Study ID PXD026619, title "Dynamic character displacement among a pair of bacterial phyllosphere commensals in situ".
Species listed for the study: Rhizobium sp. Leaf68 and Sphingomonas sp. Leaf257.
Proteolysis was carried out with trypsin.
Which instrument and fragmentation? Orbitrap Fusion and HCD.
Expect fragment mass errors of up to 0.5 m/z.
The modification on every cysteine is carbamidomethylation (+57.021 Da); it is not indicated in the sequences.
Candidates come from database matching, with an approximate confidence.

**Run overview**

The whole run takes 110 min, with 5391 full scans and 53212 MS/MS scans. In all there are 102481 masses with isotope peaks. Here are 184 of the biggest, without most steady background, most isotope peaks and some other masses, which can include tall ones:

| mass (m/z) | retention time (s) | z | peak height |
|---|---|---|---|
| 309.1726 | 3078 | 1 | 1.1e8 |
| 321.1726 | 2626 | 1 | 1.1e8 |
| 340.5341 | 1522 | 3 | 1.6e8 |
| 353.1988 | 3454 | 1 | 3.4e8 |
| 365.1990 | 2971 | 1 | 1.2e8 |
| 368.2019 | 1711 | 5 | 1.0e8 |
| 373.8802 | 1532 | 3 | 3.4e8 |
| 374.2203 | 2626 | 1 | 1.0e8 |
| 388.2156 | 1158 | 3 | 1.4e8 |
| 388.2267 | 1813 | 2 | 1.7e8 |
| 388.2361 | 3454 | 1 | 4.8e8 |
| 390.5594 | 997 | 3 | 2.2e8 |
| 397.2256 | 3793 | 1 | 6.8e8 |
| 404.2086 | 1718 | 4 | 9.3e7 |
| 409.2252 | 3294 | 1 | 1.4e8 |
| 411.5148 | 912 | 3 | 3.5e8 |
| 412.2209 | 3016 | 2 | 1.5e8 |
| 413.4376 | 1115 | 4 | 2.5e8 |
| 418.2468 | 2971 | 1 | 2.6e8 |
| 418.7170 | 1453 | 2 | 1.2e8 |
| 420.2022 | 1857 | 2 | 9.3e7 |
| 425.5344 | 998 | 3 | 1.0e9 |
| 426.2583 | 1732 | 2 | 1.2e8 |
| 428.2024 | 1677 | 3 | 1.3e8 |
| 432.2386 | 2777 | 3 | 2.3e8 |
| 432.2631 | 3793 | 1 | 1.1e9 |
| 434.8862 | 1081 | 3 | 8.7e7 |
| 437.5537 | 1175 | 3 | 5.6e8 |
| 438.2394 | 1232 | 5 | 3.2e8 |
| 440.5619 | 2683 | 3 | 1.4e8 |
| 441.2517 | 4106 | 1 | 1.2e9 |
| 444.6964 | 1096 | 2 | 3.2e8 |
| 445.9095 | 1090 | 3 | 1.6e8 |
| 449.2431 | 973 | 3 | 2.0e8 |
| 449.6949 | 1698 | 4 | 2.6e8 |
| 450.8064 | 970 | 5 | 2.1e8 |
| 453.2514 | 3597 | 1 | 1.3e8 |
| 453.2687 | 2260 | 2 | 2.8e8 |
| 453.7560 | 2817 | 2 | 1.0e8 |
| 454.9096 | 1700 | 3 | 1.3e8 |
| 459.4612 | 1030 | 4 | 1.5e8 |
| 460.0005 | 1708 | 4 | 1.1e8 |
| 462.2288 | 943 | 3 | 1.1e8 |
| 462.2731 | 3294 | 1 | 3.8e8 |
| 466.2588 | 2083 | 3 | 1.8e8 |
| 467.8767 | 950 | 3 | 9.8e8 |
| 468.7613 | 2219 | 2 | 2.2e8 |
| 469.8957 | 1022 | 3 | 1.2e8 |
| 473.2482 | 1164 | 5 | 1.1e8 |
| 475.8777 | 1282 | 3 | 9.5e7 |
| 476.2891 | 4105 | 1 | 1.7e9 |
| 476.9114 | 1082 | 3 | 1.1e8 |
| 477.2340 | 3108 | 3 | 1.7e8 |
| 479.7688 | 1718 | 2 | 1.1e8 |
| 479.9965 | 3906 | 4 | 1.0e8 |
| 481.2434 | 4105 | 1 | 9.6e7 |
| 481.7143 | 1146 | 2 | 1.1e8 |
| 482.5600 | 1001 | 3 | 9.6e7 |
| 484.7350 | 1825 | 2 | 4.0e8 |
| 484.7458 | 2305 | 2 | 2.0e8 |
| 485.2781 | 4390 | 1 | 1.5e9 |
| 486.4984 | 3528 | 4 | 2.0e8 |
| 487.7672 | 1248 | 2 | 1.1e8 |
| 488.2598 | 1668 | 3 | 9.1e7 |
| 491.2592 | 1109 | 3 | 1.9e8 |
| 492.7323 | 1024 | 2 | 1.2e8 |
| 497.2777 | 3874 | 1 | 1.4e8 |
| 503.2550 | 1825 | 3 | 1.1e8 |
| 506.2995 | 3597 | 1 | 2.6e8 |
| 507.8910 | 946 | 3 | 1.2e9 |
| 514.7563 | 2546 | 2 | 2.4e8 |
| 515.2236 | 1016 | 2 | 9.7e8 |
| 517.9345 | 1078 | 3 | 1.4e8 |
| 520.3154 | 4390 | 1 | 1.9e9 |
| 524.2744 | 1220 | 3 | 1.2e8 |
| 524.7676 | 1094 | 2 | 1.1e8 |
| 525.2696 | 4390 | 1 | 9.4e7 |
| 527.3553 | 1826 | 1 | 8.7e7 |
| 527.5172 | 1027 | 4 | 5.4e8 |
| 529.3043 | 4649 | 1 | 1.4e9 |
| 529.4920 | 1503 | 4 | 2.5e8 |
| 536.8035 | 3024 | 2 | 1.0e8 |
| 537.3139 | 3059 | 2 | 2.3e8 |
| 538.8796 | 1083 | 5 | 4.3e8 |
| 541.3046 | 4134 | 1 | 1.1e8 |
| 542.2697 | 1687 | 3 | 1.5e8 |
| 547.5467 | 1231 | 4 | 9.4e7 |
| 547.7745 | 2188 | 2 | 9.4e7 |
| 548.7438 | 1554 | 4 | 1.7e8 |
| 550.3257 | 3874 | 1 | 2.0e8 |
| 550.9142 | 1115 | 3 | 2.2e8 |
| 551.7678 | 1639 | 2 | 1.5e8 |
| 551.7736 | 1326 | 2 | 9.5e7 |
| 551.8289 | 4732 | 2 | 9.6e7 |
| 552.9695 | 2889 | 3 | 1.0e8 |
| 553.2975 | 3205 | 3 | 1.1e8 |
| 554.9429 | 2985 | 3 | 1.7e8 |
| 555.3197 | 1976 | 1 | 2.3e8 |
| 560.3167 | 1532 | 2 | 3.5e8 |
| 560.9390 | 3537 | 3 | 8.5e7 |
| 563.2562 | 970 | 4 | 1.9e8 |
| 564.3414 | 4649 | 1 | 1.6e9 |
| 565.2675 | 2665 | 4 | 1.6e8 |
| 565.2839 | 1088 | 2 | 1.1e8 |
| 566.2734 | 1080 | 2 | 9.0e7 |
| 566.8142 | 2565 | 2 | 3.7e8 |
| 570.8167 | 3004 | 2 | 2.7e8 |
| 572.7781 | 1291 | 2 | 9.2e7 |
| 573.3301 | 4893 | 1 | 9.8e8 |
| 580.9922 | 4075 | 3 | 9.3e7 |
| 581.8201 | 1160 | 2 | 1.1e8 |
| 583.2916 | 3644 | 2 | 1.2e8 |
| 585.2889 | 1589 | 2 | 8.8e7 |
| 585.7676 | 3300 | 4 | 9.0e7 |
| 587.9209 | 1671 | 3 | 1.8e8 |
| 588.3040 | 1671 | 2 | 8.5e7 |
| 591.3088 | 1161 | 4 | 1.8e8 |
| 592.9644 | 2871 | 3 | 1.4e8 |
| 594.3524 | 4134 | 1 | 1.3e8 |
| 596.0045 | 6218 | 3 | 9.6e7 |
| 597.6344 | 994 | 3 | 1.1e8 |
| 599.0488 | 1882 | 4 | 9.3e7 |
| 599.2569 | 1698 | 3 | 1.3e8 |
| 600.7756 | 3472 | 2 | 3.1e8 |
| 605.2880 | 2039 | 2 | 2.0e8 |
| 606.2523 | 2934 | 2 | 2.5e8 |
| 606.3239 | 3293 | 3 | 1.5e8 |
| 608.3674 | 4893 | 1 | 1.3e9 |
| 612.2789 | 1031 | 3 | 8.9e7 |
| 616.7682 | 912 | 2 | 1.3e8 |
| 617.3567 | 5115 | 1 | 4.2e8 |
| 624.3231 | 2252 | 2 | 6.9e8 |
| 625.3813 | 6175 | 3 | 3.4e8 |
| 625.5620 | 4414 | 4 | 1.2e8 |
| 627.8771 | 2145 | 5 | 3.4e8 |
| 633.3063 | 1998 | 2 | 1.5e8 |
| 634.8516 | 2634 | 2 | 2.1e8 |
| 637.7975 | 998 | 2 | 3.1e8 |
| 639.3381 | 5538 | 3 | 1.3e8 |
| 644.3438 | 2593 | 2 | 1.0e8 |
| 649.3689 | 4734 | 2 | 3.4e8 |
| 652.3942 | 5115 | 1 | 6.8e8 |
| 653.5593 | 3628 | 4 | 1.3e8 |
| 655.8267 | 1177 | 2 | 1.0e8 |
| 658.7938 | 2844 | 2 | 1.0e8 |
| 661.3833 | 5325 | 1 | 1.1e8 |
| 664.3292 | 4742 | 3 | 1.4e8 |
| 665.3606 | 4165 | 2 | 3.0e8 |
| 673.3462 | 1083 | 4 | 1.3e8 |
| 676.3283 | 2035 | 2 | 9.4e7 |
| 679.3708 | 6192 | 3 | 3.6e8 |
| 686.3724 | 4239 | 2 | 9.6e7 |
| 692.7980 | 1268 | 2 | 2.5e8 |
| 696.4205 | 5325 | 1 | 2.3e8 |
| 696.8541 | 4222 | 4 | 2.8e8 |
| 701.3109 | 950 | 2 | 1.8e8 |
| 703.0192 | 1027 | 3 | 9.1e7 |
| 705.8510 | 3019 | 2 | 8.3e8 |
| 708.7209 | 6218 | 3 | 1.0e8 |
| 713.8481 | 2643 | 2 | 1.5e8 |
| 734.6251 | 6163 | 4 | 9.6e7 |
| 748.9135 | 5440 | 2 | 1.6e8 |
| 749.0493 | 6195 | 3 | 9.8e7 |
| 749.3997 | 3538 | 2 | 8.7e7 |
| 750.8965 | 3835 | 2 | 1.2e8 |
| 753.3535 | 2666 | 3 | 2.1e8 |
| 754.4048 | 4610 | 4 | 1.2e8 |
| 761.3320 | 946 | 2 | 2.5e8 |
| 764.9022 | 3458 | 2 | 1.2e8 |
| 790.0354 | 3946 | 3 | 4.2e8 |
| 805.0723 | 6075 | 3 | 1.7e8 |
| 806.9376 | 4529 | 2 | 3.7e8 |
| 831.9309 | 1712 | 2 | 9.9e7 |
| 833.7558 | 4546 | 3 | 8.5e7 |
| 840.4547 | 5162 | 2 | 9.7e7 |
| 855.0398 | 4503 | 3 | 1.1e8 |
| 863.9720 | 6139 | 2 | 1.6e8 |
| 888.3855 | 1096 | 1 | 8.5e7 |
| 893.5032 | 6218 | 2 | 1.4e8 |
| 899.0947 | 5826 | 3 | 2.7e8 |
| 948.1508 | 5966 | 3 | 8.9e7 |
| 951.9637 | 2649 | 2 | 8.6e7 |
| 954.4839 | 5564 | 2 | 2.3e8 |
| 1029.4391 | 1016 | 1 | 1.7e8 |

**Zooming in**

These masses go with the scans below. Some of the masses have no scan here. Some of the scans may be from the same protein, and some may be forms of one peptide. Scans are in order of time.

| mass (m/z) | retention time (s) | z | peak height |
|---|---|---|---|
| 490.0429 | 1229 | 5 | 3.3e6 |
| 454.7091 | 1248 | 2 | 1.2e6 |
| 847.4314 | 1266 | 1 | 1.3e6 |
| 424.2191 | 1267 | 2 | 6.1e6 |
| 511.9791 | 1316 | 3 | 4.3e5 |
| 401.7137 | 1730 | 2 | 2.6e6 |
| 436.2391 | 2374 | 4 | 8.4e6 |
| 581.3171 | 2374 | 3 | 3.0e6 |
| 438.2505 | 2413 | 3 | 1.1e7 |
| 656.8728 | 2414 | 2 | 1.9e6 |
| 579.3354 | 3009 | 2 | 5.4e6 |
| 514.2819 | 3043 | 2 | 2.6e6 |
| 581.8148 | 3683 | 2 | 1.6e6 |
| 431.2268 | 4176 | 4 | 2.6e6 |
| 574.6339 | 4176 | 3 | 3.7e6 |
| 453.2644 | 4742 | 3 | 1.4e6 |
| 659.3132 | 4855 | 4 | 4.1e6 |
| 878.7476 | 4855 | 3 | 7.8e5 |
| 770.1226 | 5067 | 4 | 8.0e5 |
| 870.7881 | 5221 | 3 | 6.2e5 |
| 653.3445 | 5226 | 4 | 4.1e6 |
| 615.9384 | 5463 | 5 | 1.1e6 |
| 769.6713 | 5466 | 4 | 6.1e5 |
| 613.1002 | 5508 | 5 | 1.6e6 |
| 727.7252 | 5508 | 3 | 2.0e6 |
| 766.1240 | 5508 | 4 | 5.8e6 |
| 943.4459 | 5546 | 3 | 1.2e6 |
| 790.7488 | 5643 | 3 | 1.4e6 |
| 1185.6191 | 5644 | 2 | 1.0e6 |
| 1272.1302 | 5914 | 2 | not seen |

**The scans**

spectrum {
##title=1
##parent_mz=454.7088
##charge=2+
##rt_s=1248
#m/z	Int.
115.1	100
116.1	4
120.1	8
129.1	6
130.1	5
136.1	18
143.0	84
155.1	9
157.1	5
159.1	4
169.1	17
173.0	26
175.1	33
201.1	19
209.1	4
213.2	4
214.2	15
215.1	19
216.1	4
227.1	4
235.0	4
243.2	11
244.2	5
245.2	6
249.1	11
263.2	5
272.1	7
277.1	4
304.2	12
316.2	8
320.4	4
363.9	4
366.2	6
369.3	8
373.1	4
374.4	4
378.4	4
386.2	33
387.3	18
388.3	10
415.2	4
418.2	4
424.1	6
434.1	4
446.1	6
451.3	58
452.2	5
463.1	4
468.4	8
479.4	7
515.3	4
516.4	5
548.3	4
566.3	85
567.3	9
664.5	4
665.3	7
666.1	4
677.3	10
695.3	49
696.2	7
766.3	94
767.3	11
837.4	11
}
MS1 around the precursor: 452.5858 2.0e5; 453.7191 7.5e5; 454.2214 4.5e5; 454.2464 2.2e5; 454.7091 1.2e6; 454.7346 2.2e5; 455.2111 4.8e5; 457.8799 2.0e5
Top hit: AAAEDFER (99%)
From: a variant or close relative of histidine kinase (N4G62_03770, A0ABU5LMG9, Sphingomonas sanguinis)
Annotation: 115.1 -> a2; 120.1 -> F immonium; 143.0 -> b2; 157.1 -> y1-H2O; 175.1 -> y1; 214.2 -> b3; 304.2 -> y2; 451.3 -> y3; 452.2 -> y3 M+1; 548.3 -> y4-H2O; 566.3 -> y4; 567.3 -> y4 M+1; 677.3 -> y5-H2O; 695.3 -> y5; 696.2 -> y5 M+1; 766.3 -> y6; 767.3 -> y6 M+1; 837.4 -> y7

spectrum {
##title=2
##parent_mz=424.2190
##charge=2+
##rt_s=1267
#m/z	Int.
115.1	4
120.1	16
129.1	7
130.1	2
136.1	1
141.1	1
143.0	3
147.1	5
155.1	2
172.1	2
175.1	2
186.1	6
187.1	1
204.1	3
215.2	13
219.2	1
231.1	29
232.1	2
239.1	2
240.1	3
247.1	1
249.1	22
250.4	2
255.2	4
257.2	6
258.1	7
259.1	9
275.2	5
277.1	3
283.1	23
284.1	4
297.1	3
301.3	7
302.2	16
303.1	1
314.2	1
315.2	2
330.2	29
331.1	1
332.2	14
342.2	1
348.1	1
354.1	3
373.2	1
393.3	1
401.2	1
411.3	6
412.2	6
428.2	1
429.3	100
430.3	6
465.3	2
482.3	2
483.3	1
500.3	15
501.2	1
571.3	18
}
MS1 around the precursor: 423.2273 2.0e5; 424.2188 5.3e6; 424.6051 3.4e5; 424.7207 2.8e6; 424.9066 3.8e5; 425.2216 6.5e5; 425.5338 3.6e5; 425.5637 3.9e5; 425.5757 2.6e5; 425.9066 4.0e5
Top hit: EFAAPGQK (99%)
From: 30S ribosomal protein S1 (rpsA, A0A147J5T8, Sphingomonas sanguinis)
Annotation: 120.1 -> F immonium; 147.1 -> y1; 215.2 -> y4++; 249.1 -> a2; 257.2 -> y2-H2O; 258.1 -> y2-NH3; 259.1 -> b2-H2O; 275.2 -> y2; 277.1 -> b2; 330.2 -> b3-H2O; 332.2 -> y3; 411.3 -> y4-H2O; 429.3 -> y4; 430.3 -> y4 M+1; 482.3 -> y5-H2O; 500.3 -> y5; 501.2 -> y5 M+1; 571.3 -> y6

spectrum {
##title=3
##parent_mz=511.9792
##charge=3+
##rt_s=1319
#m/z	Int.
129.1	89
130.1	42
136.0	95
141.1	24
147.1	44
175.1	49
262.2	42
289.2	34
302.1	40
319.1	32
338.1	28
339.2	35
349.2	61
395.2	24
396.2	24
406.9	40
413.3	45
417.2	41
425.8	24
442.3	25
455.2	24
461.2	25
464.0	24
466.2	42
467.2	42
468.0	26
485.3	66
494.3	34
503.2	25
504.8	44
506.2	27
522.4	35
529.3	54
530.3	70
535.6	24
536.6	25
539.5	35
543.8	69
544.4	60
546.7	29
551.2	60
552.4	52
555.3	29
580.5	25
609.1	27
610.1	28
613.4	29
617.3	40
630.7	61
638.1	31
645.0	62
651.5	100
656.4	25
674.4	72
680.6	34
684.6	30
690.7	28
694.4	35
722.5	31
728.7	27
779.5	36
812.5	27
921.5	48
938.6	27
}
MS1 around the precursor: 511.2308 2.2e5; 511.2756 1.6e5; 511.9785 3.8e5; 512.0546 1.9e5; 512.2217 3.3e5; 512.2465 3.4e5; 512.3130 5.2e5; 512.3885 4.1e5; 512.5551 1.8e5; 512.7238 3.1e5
Top hit: not identified

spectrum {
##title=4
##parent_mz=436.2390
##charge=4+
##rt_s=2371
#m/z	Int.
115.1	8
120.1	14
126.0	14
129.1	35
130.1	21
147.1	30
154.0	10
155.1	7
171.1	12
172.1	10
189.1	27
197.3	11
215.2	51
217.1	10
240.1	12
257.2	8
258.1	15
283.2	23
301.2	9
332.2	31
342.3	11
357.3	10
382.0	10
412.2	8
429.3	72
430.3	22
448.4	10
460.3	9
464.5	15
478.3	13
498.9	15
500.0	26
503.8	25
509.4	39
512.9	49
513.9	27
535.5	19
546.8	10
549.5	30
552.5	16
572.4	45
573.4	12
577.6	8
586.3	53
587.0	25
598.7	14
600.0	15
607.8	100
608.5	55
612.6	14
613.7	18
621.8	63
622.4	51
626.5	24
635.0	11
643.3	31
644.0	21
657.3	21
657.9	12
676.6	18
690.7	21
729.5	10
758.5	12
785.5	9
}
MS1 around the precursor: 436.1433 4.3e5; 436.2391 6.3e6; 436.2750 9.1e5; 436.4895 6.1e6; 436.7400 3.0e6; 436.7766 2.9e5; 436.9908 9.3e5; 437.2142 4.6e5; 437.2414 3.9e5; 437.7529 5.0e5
Against scan 2, the neutral mass is about 894.50 Da heavier. The peaks in common include that scan's y1, y3, y4 and y4++.
Top hit: SEGRVPLREFAAPGQK (99%)
From: 30S ribosomal protein S1 (rpsA, A0A147J5T8, Sphingomonas sanguinis)
Annotation: 120.1 -> F immonium; 129.1 -> y1-H2O; 147.1 -> y1; 189.1 -> a2; 215.2 -> y4++; 217.1 -> b2; 257.2 -> y2-H2O; 258.1 -> y2-NH3; 332.2 -> y3; 429.3 -> y4; 448.4 -> b8++; 509.4 -> y14+++; 512.9 -> b9++; 586.3 -> b10++; 607.8 -> y11++; 621.8 -> b11++; 657.3 -> b12++ or y12++

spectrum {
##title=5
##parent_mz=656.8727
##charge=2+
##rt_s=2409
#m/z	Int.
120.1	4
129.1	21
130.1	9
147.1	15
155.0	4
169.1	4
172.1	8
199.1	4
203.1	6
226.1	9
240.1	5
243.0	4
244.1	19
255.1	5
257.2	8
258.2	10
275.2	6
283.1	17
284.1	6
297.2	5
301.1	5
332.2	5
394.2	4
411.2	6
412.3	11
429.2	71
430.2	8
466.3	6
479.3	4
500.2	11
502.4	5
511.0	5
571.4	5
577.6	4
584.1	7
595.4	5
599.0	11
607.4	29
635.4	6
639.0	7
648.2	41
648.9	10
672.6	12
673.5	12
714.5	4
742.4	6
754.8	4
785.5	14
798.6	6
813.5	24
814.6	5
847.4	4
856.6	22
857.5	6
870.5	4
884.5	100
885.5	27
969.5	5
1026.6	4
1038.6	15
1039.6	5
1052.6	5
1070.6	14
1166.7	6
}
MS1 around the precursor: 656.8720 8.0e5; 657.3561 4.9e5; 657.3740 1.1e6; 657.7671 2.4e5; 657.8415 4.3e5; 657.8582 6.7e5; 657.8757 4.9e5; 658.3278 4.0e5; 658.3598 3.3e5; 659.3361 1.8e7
Against scan 4, the neutral mass is about 429.20 Da lighter. Recurring here: scan 4's y1, y3, y4 and y11++.
Top hit: VPLREFAAPGQK (99%)
From: 30S ribosomal protein S1 (rpsA, A0A147J5T8, Sphingomonas sanguinis)
Annotation: 120.1 -> F immonium; 129.1 -> y1-H2O; 147.1 -> y1; 169.1 -> a2; 257.2 -> y2-H2O; 258.2 -> y2-NH3; 275.2 -> y2; 332.2 -> y3; 411.2 -> y4-H2O; 412.3 -> y4-NH3; 429.2 -> y4; 430.2 -> y4 M+1; 466.3 -> b4; 500.2 -> y5; 502.4 -> y9++; 571.4 -> y6; 595.4 -> b5; 607.4 -> y11++; 648.2 -> precursor-H2O++; 714.5 -> a6; 742.4 -> b6; 785.5 -> a7; 813.5 -> b7; 814.6 -> b7 M+1; 847.4 -> y8; 856.6 -> a8; 884.5 -> b8; 885.5 -> b8 M+1; 1038.6 -> b10; 1039.6 -> b10 M+1; 1166.7 -> b11

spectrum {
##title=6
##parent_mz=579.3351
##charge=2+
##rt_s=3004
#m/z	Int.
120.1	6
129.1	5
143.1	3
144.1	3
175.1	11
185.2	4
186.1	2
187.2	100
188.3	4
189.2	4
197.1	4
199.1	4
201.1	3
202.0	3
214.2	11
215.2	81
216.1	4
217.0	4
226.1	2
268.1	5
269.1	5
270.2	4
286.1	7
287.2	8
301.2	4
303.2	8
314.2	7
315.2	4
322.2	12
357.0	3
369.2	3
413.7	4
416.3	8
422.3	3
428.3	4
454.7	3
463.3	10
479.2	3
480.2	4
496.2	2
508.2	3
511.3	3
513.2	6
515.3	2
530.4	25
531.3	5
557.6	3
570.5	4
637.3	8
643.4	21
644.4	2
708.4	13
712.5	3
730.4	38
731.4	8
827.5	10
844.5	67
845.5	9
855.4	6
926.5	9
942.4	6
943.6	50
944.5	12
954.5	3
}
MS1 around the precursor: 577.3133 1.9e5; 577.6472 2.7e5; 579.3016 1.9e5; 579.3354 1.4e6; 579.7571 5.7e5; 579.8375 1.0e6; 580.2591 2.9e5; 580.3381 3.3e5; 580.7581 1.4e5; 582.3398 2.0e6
Top hit: TLVNSINIQR (99%)
From: YdbL family protein (HKX05_04790, A0A7Y7QVF0, Sphingomonas sanguinis)
Annotation: 175.1 -> y1; 187.2 -> a2; 197.1 -> b2-H2O; 215.2 -> b2; 303.2 -> y2; 314.2 -> b3; 322.2 -> y5++; 416.3 -> y3; 428.3 -> b4; 463.3 -> y8-H2O++; 515.3 -> b5; 530.4 -> y4; 531.3 -> y4 M+1; 643.4 -> y5; 644.4 -> y5 M+1; 712.5 -> y6-H2O; 730.4 -> y6; 731.4 -> y6 M+1; 827.5 -> y7-NH3 or a8; 844.5 -> y7; 845.5 -> y7 M+1; 926.5 -> y8-NH3; 943.6 -> y8; 944.5 -> y8 M+1

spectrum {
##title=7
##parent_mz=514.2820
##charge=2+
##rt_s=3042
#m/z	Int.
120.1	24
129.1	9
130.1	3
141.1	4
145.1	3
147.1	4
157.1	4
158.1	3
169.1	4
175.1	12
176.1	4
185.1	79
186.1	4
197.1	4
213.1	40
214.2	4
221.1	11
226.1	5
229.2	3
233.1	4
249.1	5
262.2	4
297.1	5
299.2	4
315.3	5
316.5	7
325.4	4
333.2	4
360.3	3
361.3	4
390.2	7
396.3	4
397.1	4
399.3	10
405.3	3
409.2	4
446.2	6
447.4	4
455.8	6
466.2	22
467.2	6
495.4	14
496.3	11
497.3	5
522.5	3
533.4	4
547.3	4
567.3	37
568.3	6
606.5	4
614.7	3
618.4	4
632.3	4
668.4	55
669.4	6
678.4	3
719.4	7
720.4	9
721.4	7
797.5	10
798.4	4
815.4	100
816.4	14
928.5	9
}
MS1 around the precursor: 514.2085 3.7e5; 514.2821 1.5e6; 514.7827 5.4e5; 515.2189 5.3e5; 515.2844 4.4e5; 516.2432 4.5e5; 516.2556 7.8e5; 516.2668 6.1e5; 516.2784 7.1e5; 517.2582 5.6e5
Top hit: VLFTTGYAR (99%)
From: histidine kinase (N4G62_03770, A0ABU5LMG9, Sphingomonas sanguinis)
Annotation: 120.1 -> F immonium; 175.1 -> y1; 185.1 -> a2; 213.1 -> b2; 229.2 -> y2-NH3; 360.3 -> b3; 399.3 -> y7-H2O++; 409.2 -> y3; 466.2 -> y4; 467.2 -> y4 M+1; 567.3 -> y5; 568.3 -> y5 M+1; 668.4 -> y6; 669.4 -> y6 M+1; 797.5 -> y7-H2O; 815.4 -> y7; 816.4 -> y7 M+1; 928.5 -> y8

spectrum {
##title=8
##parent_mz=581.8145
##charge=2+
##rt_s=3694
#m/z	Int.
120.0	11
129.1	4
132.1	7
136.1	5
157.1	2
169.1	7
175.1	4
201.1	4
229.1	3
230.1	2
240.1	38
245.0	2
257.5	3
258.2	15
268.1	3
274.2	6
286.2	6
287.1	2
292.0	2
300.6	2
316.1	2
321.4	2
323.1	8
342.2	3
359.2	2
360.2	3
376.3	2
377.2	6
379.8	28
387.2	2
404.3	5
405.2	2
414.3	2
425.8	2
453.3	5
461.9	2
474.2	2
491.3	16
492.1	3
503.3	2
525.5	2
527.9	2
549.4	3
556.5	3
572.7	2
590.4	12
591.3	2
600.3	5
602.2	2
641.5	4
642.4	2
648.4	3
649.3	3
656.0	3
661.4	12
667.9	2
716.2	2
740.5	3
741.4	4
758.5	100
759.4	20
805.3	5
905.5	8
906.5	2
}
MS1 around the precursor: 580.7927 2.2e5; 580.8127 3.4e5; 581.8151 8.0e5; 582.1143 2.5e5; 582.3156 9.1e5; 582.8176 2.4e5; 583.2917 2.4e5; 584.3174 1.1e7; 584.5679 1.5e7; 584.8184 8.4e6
Top hit: QEFAPKLSSR (60%); or QEFPAKLSSR (15%); or something else (25%)
From: Acetolactate synthase-1/2/3 large subunit (HNP52_002791, A0A7W7K290, Sphingomonas kyeonggiensis), if the peptide is right
Annotation for the first candidate: 120.0 -> F immonium; 157.1 -> y1-H2O; 175.1 -> y1; 240.1 -> b2-H2O; 258.2 -> b2; 377.2 -> a3; 379.8 -> y7++; 387.2 -> b3-H2O; 405.2 -> b3; 590.4 -> y5; 591.3 -> y5 M+1; 740.5 -> y7-H2O; 741.4 -> y7-NH3; 758.5 -> y7; 759.4 -> y7 M+1; 905.5 -> y8; 906.5 -> y8 M+1

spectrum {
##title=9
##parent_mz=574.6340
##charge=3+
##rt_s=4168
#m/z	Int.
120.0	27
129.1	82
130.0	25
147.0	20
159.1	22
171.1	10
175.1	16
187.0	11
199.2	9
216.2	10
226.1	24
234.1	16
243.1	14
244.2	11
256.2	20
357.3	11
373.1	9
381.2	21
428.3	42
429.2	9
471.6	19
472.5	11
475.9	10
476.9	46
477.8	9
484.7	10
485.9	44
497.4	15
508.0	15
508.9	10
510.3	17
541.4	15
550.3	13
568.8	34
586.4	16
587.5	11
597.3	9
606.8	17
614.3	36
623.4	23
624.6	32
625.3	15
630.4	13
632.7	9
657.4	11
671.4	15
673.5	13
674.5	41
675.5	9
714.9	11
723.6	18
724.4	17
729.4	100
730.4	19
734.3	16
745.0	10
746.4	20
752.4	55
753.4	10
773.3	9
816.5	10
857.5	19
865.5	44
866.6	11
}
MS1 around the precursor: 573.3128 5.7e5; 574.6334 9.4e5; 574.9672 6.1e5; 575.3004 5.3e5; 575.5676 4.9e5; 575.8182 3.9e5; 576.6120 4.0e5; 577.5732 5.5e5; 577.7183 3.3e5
Top hit: REAAWDKLELEFSK (99%)
From: 30S ribosomal protein S1 (rpsA, A0A147J5T8, Sphingomonas sanguinis)
Annotation: 120.0 -> F immonium; 129.1 -> a1 or y1-H2O; 147.0 -> y1; 159.1 -> W immonium; 216.2 -> y2-H2O; 234.1 -> y2; 357.3 -> b3; 381.2 -> y3; 428.3 -> b4; 476.9 -> b8-H2O++; 485.9 -> b8++; 497.4 -> y8++; 510.3 -> y4; 541.4 -> b9-H2O++; 550.3 -> b9++; 568.8 -> precursor-H2O+++; 606.8 -> b10++; 614.3 -> b5; 623.4 -> y5; 671.4 -> b11++; 674.5 -> y11-H2O++; 729.4 -> b6; 730.4 -> b6 M+1; 734.3 -> y6-H2O; 745.0 -> b12++; 752.4 -> y6; 753.4 -> y6 M+1; 857.5 -> b7; 865.5 -> y7; 866.6 -> y7 M+1

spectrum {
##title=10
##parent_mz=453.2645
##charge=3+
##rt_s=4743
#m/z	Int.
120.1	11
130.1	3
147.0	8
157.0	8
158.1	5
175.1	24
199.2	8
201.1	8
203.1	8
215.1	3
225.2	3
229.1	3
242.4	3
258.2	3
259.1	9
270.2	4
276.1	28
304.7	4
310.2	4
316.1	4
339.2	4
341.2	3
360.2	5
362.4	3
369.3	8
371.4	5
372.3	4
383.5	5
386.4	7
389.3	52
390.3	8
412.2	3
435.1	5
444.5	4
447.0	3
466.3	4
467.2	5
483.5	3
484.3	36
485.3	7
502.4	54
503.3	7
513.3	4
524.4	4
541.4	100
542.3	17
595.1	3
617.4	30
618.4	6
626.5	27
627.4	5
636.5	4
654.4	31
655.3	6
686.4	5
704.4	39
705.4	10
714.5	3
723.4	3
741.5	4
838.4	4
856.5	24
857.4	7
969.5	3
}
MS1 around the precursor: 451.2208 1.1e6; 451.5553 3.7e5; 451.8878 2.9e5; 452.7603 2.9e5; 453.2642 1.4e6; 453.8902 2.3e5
Top hit: RLVDGLSDLLTR (99%)
From: histidine kinase (N4G62_03770, A0ABU5LMG9, Sphingomonas sanguinis)
Annotation: 157.0 -> y1-H2O; 175.1 -> y1; 258.2 -> y2-H2O; 259.1 -> y2-NH3; 270.2 -> b2; 276.1 -> y2; 341.2 -> a3; 369.3 -> b3; 389.3 -> y3; 390.3 -> y3 M+1; 466.3 -> b4-H2O; 484.3 -> b4; 502.4 -> y4; 503.3 -> y4 M+1; 541.4 -> b5; 542.3 -> b5 M+1; 617.4 -> y5; 618.4 -> y5 M+1; 626.5 -> a6; 654.4 -> b6; 655.3 -> b6 M+1; 686.4 -> y6-H2O; 704.4 -> y6; 705.4 -> y6 M+1; 723.4 -> b7-H2O; 741.5 -> b7; 838.4 -> b8-H2O; 856.5 -> b8; 969.5 -> b9

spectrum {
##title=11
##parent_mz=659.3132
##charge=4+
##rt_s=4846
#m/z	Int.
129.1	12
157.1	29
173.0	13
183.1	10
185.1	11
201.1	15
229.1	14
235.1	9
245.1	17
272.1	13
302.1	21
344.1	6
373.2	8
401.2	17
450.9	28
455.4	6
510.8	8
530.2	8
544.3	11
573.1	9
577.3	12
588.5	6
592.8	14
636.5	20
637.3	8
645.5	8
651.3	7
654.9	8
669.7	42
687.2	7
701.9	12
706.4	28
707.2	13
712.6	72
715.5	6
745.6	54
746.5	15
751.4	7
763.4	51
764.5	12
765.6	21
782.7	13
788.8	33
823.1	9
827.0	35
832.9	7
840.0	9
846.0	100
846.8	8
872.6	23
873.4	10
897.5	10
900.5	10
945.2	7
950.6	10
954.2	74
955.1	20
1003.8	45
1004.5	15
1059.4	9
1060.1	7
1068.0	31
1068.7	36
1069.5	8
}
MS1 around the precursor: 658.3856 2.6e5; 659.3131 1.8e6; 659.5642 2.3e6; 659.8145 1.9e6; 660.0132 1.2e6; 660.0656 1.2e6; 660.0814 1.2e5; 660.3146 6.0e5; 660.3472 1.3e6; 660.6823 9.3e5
Top hit: VGDEVEVYVDRVENMHGEAMLSR (99%)
From: 30S ribosomal protein S1 (rpsA, A0A147J5T8, Sphingomonas sanguinis)
Annotation: 129.1 -> a2; 157.1 -> b2; 272.1 -> b3; 401.2 -> b4; 450.9 -> y8++; 510.8 -> y13+++; 577.3 -> y5; 636.5 -> y16+++; 654.9 -> precursor-H2O++++; 669.7 -> y17+++; 687.2 -> y12++; 706.4 -> y6; 712.6 -> y18+++; 745.6 -> b13++ or y19+++; 763.4 -> y7; 764.5 -> y7 M+1; 765.6 -> y13++; 788.8 -> y20+++; 823.1 -> y14++; 827.0 -> y21+++; 846.0 -> y22+++; 872.6 -> y15++; 900.5 -> y8; 954.2 -> y16++; 1003.8 -> y17++; 1068.0 -> y18++

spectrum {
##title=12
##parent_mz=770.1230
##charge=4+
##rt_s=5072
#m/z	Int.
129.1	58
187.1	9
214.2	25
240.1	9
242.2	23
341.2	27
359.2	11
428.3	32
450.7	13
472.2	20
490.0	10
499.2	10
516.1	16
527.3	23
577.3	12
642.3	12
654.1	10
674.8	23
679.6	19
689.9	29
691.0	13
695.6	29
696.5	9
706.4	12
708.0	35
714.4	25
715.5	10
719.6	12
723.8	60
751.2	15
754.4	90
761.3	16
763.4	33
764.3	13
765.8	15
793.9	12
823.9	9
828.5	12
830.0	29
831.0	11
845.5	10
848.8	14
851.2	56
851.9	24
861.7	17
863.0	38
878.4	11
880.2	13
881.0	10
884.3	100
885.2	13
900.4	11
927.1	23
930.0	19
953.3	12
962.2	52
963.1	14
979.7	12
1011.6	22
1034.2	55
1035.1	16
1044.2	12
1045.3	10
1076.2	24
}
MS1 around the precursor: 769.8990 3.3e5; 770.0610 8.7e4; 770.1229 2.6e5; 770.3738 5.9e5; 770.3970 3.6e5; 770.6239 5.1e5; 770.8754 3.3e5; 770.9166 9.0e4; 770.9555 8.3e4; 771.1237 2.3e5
Compared with scan 11, the neutral mass is about 443.24 Da heavier. The peaks in common include that scan's y5, y6, y7 and y8.
Top hit: ADLKVGDEVEVYVDRVENM[Oxidation]HGEAMLSR (99%)
From: 30S ribosomal protein S1 (rpsA, A0A147J5T8, Sphingomonas sanguinis)
Annotation: 187.1 -> b2; 428.3 -> b4; 527.3 -> b5; 577.3 -> y5; 695.6 -> y12++; 706.4 -> y6; 763.4 -> y7; 764.3 -> y7 M+1; 765.8 -> precursor-H2O++++; 828.5 -> b8; 851.2 -> y22+++; 884.3 -> y23+++; 900.4 -> y8; 927.1 -> y24+++; 962.2 -> y16++; 1011.6 -> y17++; 1076.2 -> y18++

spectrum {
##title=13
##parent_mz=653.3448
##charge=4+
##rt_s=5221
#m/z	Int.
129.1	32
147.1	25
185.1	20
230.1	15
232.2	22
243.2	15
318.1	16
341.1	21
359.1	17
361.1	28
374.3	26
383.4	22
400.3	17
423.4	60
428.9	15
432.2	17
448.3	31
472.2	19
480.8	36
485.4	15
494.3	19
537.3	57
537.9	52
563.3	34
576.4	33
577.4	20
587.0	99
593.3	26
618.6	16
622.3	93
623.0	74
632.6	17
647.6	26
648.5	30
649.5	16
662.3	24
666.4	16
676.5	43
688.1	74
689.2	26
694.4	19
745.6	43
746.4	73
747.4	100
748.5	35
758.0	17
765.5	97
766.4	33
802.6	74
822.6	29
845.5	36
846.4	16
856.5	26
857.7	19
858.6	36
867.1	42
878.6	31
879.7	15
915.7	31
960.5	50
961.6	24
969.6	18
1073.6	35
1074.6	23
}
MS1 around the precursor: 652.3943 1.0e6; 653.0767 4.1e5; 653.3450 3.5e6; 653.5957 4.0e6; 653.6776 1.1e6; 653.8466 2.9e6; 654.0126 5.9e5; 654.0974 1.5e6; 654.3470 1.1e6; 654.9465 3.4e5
Top hit: VVHGTVTAIENDMAVIDVGLKSEGR (99%)
From: 30S ribosomal protein S1 (rpsA, A0A147J5T8, Sphingomonas sanguinis)
Annotation: 232.2 -> y2; 361.1 -> y3; 383.4 -> b8++; 423.4 -> y8++; 448.3 -> y4; 480.8 -> y9++; 494.3 -> b5; 576.4 -> y5; 587.0 -> y11++; 593.3 -> b6; 622.3 -> y12++; 666.4 -> a7; 676.5 -> b7-H2O; 688.1 -> y13++; 694.4 -> b7; 745.6 -> y14++; 746.4 -> y7; 747.4 -> b8-H2O; 748.5 -> b8-H2O M+1; 765.5 -> b8; 766.4 -> b8 M+1; 802.6 -> y15++; 845.5 -> y8; 846.4 -> y8 M+1; 867.1 -> y16++; 878.6 -> b9; 879.7 -> b9 M+1; 960.5 -> y9; 1073.6 -> y10; 1074.6 -> y10 M+1

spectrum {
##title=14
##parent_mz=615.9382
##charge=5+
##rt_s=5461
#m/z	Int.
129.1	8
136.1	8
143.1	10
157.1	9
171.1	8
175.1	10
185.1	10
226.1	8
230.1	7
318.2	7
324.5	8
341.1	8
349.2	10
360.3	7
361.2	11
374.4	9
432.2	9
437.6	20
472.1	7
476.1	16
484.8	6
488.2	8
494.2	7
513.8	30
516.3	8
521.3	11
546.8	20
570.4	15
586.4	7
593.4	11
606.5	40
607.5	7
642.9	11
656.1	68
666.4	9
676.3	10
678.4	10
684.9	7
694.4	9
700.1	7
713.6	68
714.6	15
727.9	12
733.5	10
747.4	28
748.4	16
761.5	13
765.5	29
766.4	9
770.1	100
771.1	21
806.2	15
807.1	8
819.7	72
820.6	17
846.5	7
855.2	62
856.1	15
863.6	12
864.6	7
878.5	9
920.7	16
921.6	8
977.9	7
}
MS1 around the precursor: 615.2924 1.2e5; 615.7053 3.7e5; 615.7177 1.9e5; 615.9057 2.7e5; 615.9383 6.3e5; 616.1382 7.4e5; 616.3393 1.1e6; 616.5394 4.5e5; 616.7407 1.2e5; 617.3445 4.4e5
Against scan 13, the neutral mass is about 465.30 Da heavier. Shared peaks include that scan's b5, b6, b7, b8 and b9. Moved by the same mass, divided by the ion's charge: scan 13's y8++ to 656.1 (y12++ here), y9++ to 713.6 (y13++ here), y11++ to 819.7 (y15++ here), y12++ to 855.2 (y16++ here), y13++ to 920.7 (y17++ here).
Top hit: VVHGTVTAIENDMAVIDVGLKSEGRVPLR (99%)
From: 30S ribosomal protein S1 (rpsA, A0A147J5T8, Sphingomonas sanguinis)
Annotation: 157.1 -> y1-H2O; 171.1 -> a2; 175.1 -> y1; 318.2 -> b3-H2O; 349.2 -> y6++; 494.2 -> b5; 513.8 -> y14+++; 521.3 -> y9++; 546.8 -> y15+++; 593.4 -> b6; 606.5 -> y11++; 656.1 -> y12++; 666.4 -> a7; 676.3 -> b7-H2O; 694.4 -> b7; 713.6 -> y13++; 747.4 -> b8-H2O; 748.4 -> b8-H2O M+1; 765.5 -> b8; 766.4 -> b8 M+1; 770.1 -> y14++; 819.7 -> y15++; 855.2 -> y16++; 878.5 -> b9; 920.7 -> y17++; 977.9 -> y18++

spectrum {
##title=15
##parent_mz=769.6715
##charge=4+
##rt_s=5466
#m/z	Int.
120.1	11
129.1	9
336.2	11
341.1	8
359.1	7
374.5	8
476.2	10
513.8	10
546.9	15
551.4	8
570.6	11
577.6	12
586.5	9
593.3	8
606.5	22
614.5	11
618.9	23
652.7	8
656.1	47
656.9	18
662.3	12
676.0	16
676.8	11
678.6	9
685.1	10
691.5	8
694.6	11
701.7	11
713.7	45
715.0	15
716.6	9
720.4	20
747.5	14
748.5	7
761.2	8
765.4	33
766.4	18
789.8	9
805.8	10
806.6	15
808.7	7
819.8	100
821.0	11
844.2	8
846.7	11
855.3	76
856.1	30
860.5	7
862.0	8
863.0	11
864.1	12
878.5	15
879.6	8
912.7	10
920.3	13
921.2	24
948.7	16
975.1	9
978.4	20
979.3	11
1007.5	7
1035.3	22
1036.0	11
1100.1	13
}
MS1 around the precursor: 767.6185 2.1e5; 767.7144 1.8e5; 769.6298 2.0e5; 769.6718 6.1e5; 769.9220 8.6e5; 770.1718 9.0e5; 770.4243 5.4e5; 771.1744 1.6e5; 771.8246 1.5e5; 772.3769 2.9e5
The same neutral mass as scan 14, at another charge and at about the same time. Shared peaks include that scan's y11++, y12++, y13++, y14+++, y15++, y15+++, y16++ and y18++.
Top hit: VVHGTVTAIENDMAVIDVGLKSEGRVPLR (99%)
From: 30S ribosomal protein S1 (rpsA, A0A147J5T8, Sphingomonas sanguinis)
Annotation: 336.2 -> b3; 476.2 -> b5-H2O; 513.8 -> y14+++; 546.9 -> y15+++; 570.6 -> y16+++; 593.3 -> b6; 606.5 -> y11++; 618.9 -> b12++; 652.7 -> y18+++; 656.1 -> y12++; 713.7 -> y13++; 747.5 -> b8-H2O; 748.5 -> b8-H2O M+1; 819.8 -> y15++; 855.3 -> y16++; 860.5 -> b9-H2O; 878.5 -> b9; 879.6 -> b9 M+1; 978.4 -> y18++; 1007.5 -> b10; 1035.3 -> y19++

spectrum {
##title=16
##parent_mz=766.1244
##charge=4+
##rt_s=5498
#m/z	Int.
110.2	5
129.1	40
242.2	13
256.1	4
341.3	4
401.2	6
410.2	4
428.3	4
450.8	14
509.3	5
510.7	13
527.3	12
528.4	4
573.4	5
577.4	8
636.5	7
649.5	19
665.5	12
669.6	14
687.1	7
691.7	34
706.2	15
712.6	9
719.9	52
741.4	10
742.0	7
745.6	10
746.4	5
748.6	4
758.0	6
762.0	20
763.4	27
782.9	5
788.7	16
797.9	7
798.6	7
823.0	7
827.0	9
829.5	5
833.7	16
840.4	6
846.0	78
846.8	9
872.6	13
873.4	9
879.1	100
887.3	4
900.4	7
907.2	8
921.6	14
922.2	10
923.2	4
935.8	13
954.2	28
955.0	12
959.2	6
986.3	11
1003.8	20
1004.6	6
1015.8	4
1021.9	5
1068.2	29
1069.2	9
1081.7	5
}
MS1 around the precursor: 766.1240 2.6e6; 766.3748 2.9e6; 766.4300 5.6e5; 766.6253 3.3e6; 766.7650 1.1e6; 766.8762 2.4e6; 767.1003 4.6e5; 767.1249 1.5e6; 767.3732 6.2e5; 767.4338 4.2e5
Relative to scan 12, the neutral mass is about 15.99 Da lighter. Recurring here: that scan's b4, b5, y5, y6, y7 and y8. Moved by the same mass, divided by the ion's charge: scan 12's y16++ to 954.2, y17++ to 1003.8, y18++ to 1068.2, y22+++ to 846.0, y23+++ to 879.1.
Top hit: ADLKVGDEVEVYVDRVENMHGEAMLSR (99%)
From: 30S ribosomal protein S1 (rpsA, A0A147J5T8, Sphingomonas sanguinis)
Annotation: 110.2 -> H immonium; 410.2 -> b4-H2O; 428.3 -> b4; 450.8 -> y8++; 509.3 -> b5-H2O; 510.7 -> y13+++; 527.3 -> b5; 528.4 -> b5 M+1; 573.4 -> y10++; 577.4 -> y5; 636.5 -> y16+++; 669.6 -> y17+++; 706.2 -> y6; 712.6 -> y18+++; 745.6 -> y19+++; 758.0 -> b14-H2O++; 763.4 -> y7; 788.7 -> y20+++; 823.0 -> y14++; 827.0 -> y21+++; 846.0 -> y22+++; 872.6 -> y15++; 879.1 -> y23+++; 900.4 -> y8; 921.6 -> y24+++; 954.2 -> y16++; 1003.8 -> y17++; 1068.2 -> y18++; 1081.7 -> b19++

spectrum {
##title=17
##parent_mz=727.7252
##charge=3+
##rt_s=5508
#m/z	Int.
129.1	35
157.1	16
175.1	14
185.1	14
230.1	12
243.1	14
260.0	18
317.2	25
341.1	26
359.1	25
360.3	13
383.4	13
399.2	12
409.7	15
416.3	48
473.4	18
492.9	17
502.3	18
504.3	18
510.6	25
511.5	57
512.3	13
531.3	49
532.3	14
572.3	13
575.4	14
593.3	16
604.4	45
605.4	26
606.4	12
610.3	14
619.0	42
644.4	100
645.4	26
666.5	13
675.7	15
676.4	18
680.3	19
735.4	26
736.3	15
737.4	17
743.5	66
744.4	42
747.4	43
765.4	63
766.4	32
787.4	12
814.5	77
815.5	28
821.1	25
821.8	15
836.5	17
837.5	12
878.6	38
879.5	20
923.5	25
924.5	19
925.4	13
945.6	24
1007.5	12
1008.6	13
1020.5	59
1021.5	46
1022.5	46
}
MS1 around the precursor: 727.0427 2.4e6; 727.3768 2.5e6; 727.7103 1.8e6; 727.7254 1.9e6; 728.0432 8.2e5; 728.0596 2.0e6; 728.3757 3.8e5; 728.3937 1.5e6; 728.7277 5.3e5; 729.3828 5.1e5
Against scan 13, the neutral mass is about 429.20 Da lighter. The peaks in common include that scan's b6, b8, b8++ and b9. Shifted by that mass, divided by the ion's charge: scan 13's y7 to 317.2 (y3 here), y8 to 416.3 (y4 here), y9 to 531.3 (y5 here), y10 to 644.4 (y6 here), y13++ to 473.4 (y9++ here).
Top hit: VVHGTVTAIENDMAVIDVGLK (99%)
From: 30S ribosomal protein S1 (rpsA, A0A147J5T8, Sphingomonas sanguinis)
Annotation: 129.1 -> y1-H2O; 317.2 -> y3; 383.4 -> b8++; 399.2 -> y4-NH3; 416.3 -> y4; 473.4 -> y9++; 504.3 -> b10++; 531.3 -> y5; 532.3 -> y5 M+1; 575.4 -> b6-H2O; 593.3 -> b6; 619.0 -> b12++; 644.4 -> y6; 645.4 -> y6 M+1; 676.4 -> b7-H2O; 743.5 -> y7; 747.4 -> b8-H2O; 765.4 -> b8; 766.4 -> b8 M+1; 814.5 -> y8; 815.5 -> y8 M+1; 878.6 -> b9; 879.5 -> b9 M+1; 923.5 -> y18++; 945.6 -> y9; 1007.5 -> b10

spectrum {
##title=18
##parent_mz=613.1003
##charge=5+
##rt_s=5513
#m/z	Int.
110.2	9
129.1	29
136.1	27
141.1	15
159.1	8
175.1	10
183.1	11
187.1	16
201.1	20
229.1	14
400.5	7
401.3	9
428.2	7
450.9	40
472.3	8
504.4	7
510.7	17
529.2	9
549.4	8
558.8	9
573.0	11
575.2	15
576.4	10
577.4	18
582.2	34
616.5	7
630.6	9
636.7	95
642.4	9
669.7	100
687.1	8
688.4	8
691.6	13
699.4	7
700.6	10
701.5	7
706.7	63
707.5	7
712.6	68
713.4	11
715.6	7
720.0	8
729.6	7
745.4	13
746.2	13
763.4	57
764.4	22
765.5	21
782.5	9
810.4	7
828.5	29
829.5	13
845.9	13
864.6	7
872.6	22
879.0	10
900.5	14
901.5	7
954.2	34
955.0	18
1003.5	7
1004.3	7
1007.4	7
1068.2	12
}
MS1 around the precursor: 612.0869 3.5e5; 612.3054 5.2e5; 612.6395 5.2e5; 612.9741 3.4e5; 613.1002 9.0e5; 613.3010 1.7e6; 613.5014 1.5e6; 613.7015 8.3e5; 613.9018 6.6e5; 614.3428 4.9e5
Same neutral mass as scan 16, in a different charge state and at about the same time. The peaks in common include that scan's y16++, y16+++, y17++, y17+++, y18++, y18+++, y22+++ and y23+++.
Top hit: ADLKVGDEVEVYVDRVENMHGEAMLSR (99%)
From: 30S ribosomal protein S1 (rpsA, A0A147J5T8, Sphingomonas sanguinis)
Annotation: 110.2 -> H immonium; 136.1 -> Y immonium; 159.1 -> a2; 175.1 -> y1; 187.1 -> b2; 428.2 -> b4; 450.9 -> y8++; 510.7 -> y13+++; 577.4 -> y5; 582.2 -> y15+++; 636.7 -> y16+++; 669.7 -> y17+++; 688.4 -> y6-H2O; 699.4 -> b7; 700.6 -> b13-H2O++; 712.6 -> y18+++; 745.4 -> y7-H2O or y19+++; 763.4 -> y7; 764.4 -> y7 M+1; 810.4 -> b8-H2O; 828.5 -> b8; 829.5 -> b8 M+1; 845.9 -> y22+++; 872.6 -> y15++; 879.0 -> y23+++; 900.5 -> y8; 901.5 -> y8 M+1; 954.2 -> y16++; 1003.5 -> y17++; 1068.2 -> y18++

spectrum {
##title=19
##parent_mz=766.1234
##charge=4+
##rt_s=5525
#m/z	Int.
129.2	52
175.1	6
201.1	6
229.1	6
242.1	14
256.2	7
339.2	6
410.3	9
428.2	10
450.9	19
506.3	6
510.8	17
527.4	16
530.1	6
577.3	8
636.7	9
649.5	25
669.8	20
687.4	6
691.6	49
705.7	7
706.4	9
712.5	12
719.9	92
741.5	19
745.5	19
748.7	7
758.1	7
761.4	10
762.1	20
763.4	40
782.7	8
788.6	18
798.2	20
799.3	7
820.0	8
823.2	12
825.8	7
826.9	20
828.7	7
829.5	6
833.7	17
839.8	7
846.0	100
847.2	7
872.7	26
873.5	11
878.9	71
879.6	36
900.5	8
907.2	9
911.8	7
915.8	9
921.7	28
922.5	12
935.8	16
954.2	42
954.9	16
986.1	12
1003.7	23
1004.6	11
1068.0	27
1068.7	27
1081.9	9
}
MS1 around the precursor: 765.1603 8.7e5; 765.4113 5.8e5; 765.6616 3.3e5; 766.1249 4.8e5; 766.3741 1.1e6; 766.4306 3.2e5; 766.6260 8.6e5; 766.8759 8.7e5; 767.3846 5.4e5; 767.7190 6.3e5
The same neutral mass as scan 18, in a different charge state and at about the same time. Recurring here: scan 18's y13+++, y15++, y16++, y17++, y18++, y18+++, y22+++ and y23+++.
Top hit: ADLKVGDEVEVYVDRVENMHGEAMLSR (99%)
From: 30S ribosomal protein S1 (rpsA, A0A147J5T8, Sphingomonas sanguinis)
Annotation: 175.1 -> y1; 410.3 -> b4-H2O; 428.2 -> b4; 450.9 -> y8++; 506.3 -> y4; 510.8 -> y13+++; 527.4 -> b5; 577.3 -> y5; 687.4 -> y12++; 706.4 -> y6; 712.5 -> y18+++; 745.5 -> y19+++ or y7-H2O; 758.1 -> b14-H2O++; 763.4 -> y7; 788.6 -> y20+++; 823.2 -> y14++ or b22-H2O+++; 826.9 -> y21+++; 846.0 -> y22+++; 872.7 -> y15++; 878.9 -> y23+++; 900.5 -> y8; 921.7 -> y24+++; 954.2 -> y16++; 1003.7 -> y17++; 1068.0 -> y18++; 1081.9 -> b19++

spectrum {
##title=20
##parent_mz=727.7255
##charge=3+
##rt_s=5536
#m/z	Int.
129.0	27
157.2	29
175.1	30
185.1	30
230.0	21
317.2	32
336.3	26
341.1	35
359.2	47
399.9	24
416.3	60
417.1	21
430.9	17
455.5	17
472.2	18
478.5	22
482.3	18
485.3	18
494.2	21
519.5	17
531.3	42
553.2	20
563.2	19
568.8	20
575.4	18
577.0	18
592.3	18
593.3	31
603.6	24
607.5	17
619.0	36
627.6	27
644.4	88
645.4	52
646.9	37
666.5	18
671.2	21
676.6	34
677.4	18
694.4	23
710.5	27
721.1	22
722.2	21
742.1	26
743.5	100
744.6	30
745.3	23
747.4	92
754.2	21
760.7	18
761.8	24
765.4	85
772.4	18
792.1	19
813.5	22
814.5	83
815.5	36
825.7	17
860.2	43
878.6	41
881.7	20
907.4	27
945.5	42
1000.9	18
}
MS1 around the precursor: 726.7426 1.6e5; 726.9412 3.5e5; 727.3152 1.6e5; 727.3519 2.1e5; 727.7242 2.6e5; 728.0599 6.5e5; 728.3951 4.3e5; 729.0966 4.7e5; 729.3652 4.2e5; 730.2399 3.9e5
Same precursor as scan 17 and at about the same time. Recurring here: that scan's b12++, y3, y4, y5, y6, y7, y8 and y9.
Top hit: VVHGTVTAIENDMAVIDVGLK (99%)
From: 30S ribosomal protein S1 (rpsA, A0A147J5T8, Sphingomonas sanguinis)
Annotation: 317.2 -> y3; 336.3 -> b3; 416.3 -> y4; 417.1 -> y4 M+1; 494.2 -> b5; 531.3 -> y5; 575.4 -> b6-H2O; 593.3 -> b6; 619.0 -> b12++; 644.4 -> y6; 694.4 -> b7; 743.5 -> y7; 747.4 -> b8-H2O; 765.4 -> b8; 814.5 -> y8; 815.5 -> y8 M+1; 878.6 -> b9; 945.5 -> y9

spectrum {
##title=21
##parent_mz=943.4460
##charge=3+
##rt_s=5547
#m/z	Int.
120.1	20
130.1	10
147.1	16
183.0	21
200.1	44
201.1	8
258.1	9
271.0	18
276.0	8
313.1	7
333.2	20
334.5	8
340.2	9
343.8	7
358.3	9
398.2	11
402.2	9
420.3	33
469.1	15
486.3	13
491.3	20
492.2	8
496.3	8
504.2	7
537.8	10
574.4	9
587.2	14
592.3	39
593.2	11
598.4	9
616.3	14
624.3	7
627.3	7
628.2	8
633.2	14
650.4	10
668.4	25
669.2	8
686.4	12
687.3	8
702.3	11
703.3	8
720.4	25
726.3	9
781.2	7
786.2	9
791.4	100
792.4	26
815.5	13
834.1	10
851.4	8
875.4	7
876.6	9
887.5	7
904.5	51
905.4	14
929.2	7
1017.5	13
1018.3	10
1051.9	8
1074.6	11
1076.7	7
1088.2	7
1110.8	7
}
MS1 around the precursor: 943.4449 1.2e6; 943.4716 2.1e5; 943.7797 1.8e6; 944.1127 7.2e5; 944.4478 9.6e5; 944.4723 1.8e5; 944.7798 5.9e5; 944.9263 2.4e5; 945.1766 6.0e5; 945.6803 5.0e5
Top hit: AQASGATVEQMAFTSGCNLIAQTASGEK (99%)
From: YdbL family protein (HKX05_04790, A0A7Y7QVF0, Sphingomonas sanguinis)
Annotation: 120.1 -> F immonium; 130.1 -> y1-NH3; 147.1 -> y1; 183.0 -> b2-NH3; 200.1 -> b2; 258.1 -> y2-H2O; 271.0 -> b3; 333.2 -> y3; 340.2 -> b4-H2O; 343.8 -> b8++; 358.3 -> b4; 398.2 -> b5-NH3; 402.2 -> y4-H2O; 420.3 -> y4; 469.1 -> b6-NH3; 486.3 -> b6; 491.3 -> y5; 492.2 -> y5 M+1; 587.2 -> b7; 592.3 -> y6; 593.2 -> y6 M+1; 668.4 -> b8-H2O; 669.2 -> b8-H2O M+1; 686.4 -> b8; 702.3 -> y7-H2O; 720.4 -> y7; 791.4 -> y8; 792.4 -> y8 M+1; 815.5 -> b9; 887.5 -> y9-NH3; 904.5 -> y9; 905.4 -> y9 M+1; 1017.5 -> y10; 1018.3 -> y10 M+1; 1074.6 -> b11

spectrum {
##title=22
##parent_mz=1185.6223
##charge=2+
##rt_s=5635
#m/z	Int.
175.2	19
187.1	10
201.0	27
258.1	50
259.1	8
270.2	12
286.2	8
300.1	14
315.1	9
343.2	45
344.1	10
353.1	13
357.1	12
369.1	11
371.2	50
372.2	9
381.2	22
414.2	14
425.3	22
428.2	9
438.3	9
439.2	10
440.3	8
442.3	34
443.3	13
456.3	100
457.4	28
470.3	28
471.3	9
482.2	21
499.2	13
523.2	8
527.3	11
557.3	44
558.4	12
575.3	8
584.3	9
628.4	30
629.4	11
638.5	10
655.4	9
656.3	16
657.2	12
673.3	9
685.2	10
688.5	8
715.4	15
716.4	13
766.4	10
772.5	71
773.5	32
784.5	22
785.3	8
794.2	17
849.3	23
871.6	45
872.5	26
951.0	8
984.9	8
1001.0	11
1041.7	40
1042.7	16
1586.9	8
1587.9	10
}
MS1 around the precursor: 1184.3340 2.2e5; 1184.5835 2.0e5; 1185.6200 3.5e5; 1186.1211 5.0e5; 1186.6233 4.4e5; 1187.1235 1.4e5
Top hit: AEGLVGEQPDGYLGIVGSATPALR (99%)
From: YdbL family protein (HKX05_04790, A0A7Y7QVF0, Sphingomonas sanguinis)
Annotation: 175.2 -> y1; 201.0 -> b2; 258.1 -> b3; 270.2 -> y2-H2O; 343.2 -> a4; 353.1 -> b4-H2O; 371.2 -> b4; 372.2 -> b4 M+1; 438.3 -> y4-H2O; 439.2 -> y4-NH3; 442.3 -> a5; 456.3 -> y4; 457.4 -> y4 M+1; 470.3 -> b5; 471.3 -> b5 M+1; 499.2 -> a6; 527.3 -> b6; 557.3 -> y5; 558.4 -> y5 M+1; 628.4 -> y6; 629.4 -> y6 M+1; 656.3 -> b7; 715.4 -> y7; 766.4 -> b8-H2O; 772.5 -> y8; 773.5 -> y8 M+1; 784.5 -> b8; 785.3 -> b8 M+1; 794.2 -> y16++; 871.6 -> y9; 872.5 -> y9 M+1; 951.0 -> y19++; 1041.7 -> y11; 1042.7 -> y11 M+1; 1586.9 -> y16; 1587.9 -> y16 M+1

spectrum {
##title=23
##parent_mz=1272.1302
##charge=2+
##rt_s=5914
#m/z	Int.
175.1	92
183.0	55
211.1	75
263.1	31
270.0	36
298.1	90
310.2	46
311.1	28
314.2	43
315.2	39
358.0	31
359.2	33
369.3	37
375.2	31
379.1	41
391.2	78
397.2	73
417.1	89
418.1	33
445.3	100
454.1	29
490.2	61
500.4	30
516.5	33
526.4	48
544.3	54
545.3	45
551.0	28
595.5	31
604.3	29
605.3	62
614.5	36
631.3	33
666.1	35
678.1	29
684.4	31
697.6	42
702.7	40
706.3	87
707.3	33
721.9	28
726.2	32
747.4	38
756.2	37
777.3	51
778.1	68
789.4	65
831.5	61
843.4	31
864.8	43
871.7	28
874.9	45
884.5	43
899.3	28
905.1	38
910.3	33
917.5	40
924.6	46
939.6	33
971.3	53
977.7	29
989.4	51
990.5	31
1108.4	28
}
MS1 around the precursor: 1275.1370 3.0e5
Top hit: FSPLVSAEGTPIGAYQFATDVSER isolated at M+1 (99%)
From: histidine kinase (N4G62_03770, A0ABU5LMG9, Sphingomonas sanguinis)
Annotation: 175.1 -> y1; 314.2 -> b3-H2O; 391.2 -> y3; 445.3 -> b4; 490.2 -> y4; 544.3 -> b5; 605.3 -> y5; 631.3 -> b6; 706.3 -> y6; 707.3 -> y6 M+1; 777.3 -> y7; 831.5 -> b8; 924.6 -> y8; 989.4 -> b10; 990.5 -> b10 M+1

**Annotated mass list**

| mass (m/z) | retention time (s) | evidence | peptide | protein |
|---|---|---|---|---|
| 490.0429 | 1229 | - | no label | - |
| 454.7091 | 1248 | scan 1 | AAAEDFER | a variant or close relative of histidine kinase (A0ABU5LMG9) |
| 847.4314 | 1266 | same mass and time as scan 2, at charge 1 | EFAAPGQK | rpsA |
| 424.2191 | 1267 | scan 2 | EFAAPGQK | rpsA |
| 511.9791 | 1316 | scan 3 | no label | - |
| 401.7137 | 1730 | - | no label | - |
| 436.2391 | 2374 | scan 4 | SEGRVPLREFAAPGQK | rpsA |
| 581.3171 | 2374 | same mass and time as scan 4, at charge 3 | SEGRVPLREFAAPGQK | rpsA |
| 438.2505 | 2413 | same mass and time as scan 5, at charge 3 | VPLREFAAPGQK | rpsA |
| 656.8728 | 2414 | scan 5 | VPLREFAAPGQK | rpsA |
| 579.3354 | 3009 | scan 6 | TLVNSINIQR | YdbL family protein (A0A7Y7QVF0) |
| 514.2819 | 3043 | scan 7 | VLFTTGYAR | histidine kinase (A0ABU5LMG9) |
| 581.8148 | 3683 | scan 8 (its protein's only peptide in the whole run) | QEFAPKLSSR (uncertain) | Acetolactate synthase-1/2/3 large subunit (A0A7W7K290), if the peptide is right (rests on one peptide) |
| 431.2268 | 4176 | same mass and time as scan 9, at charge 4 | REAAWDKLELEFSK | rpsA |
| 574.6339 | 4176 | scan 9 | REAAWDKLELEFSK | rpsA |
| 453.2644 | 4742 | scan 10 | RLVDGLSDLLTR | histidine kinase (A0ABU5LMG9) |
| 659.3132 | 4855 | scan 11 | VGDEVEVYVDRVENMHGEAMLSR | rpsA |
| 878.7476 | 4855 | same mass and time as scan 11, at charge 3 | VGDEVEVYVDRVENMHGEAMLSR | rpsA |
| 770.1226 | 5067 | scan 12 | ADLKVGDEVEVYVDRVENM[Oxidation]HGEAMLSR | rpsA |
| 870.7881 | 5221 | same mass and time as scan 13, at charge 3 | VVHGTVTAIENDMAVIDVGLKSEGR | rpsA |
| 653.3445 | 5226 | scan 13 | VVHGTVTAIENDMAVIDVGLKSEGR | rpsA |
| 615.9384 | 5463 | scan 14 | VVHGTVTAIENDMAVIDVGLKSEGRVPLR | rpsA |
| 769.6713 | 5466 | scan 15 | VVHGTVTAIENDMAVIDVGLKSEGRVPLR | rpsA |
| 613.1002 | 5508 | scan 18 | ADLKVGDEVEVYVDRVENMHGEAMLSR | rpsA |
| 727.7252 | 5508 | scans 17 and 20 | VVHGTVTAIENDMAVIDVGLK | rpsA |
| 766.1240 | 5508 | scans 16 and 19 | ADLKVGDEVEVYVDRVENMHGEAMLSR | rpsA |
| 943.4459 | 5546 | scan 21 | AQASGATVEQMAFTSGCNLIAQTASGEK | YdbL family protein (A0A7Y7QVF0) |
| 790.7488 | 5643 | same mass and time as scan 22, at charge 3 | AEGLVGEQPDGYLGIVGSATPALR | YdbL family protein (A0A7Y7QVF0) |
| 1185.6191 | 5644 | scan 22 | AEGLVGEQPDGYLGIVGSATPALR | YdbL family protein (A0A7Y7QVF0) |
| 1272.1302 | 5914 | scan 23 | FSPLVSAEGTPIGAYQFATDVSER isolated at M+1 | histidine kinase (A0ABU5LMG9) |

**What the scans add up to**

- Scans 1, 7, 10 and 23: 4 peptides of histidine kinase (N4G62_03770, A0ABU5LMG9, Sphingomonas sanguinis) or of its close relatives.
- Scans 2, 4, 5, 9, 11, 12, 13, 14, 15, 16, 17, 18, 19 and 20: 9 peptides of 30S ribosomal protein S1 (rpsA, A0A147J5T8, Sphingomonas sanguinis). These scans cover residues 30-93 and 98-111 of its 569 residues.
- Scans 6, 21 and 22: 3 peptides of YdbL family protein (HKX05_04790, A0A7Y7QVF0, Sphingomonas sanguinis). These scans cover residues 35-68 and 76-103 of its 126 residues.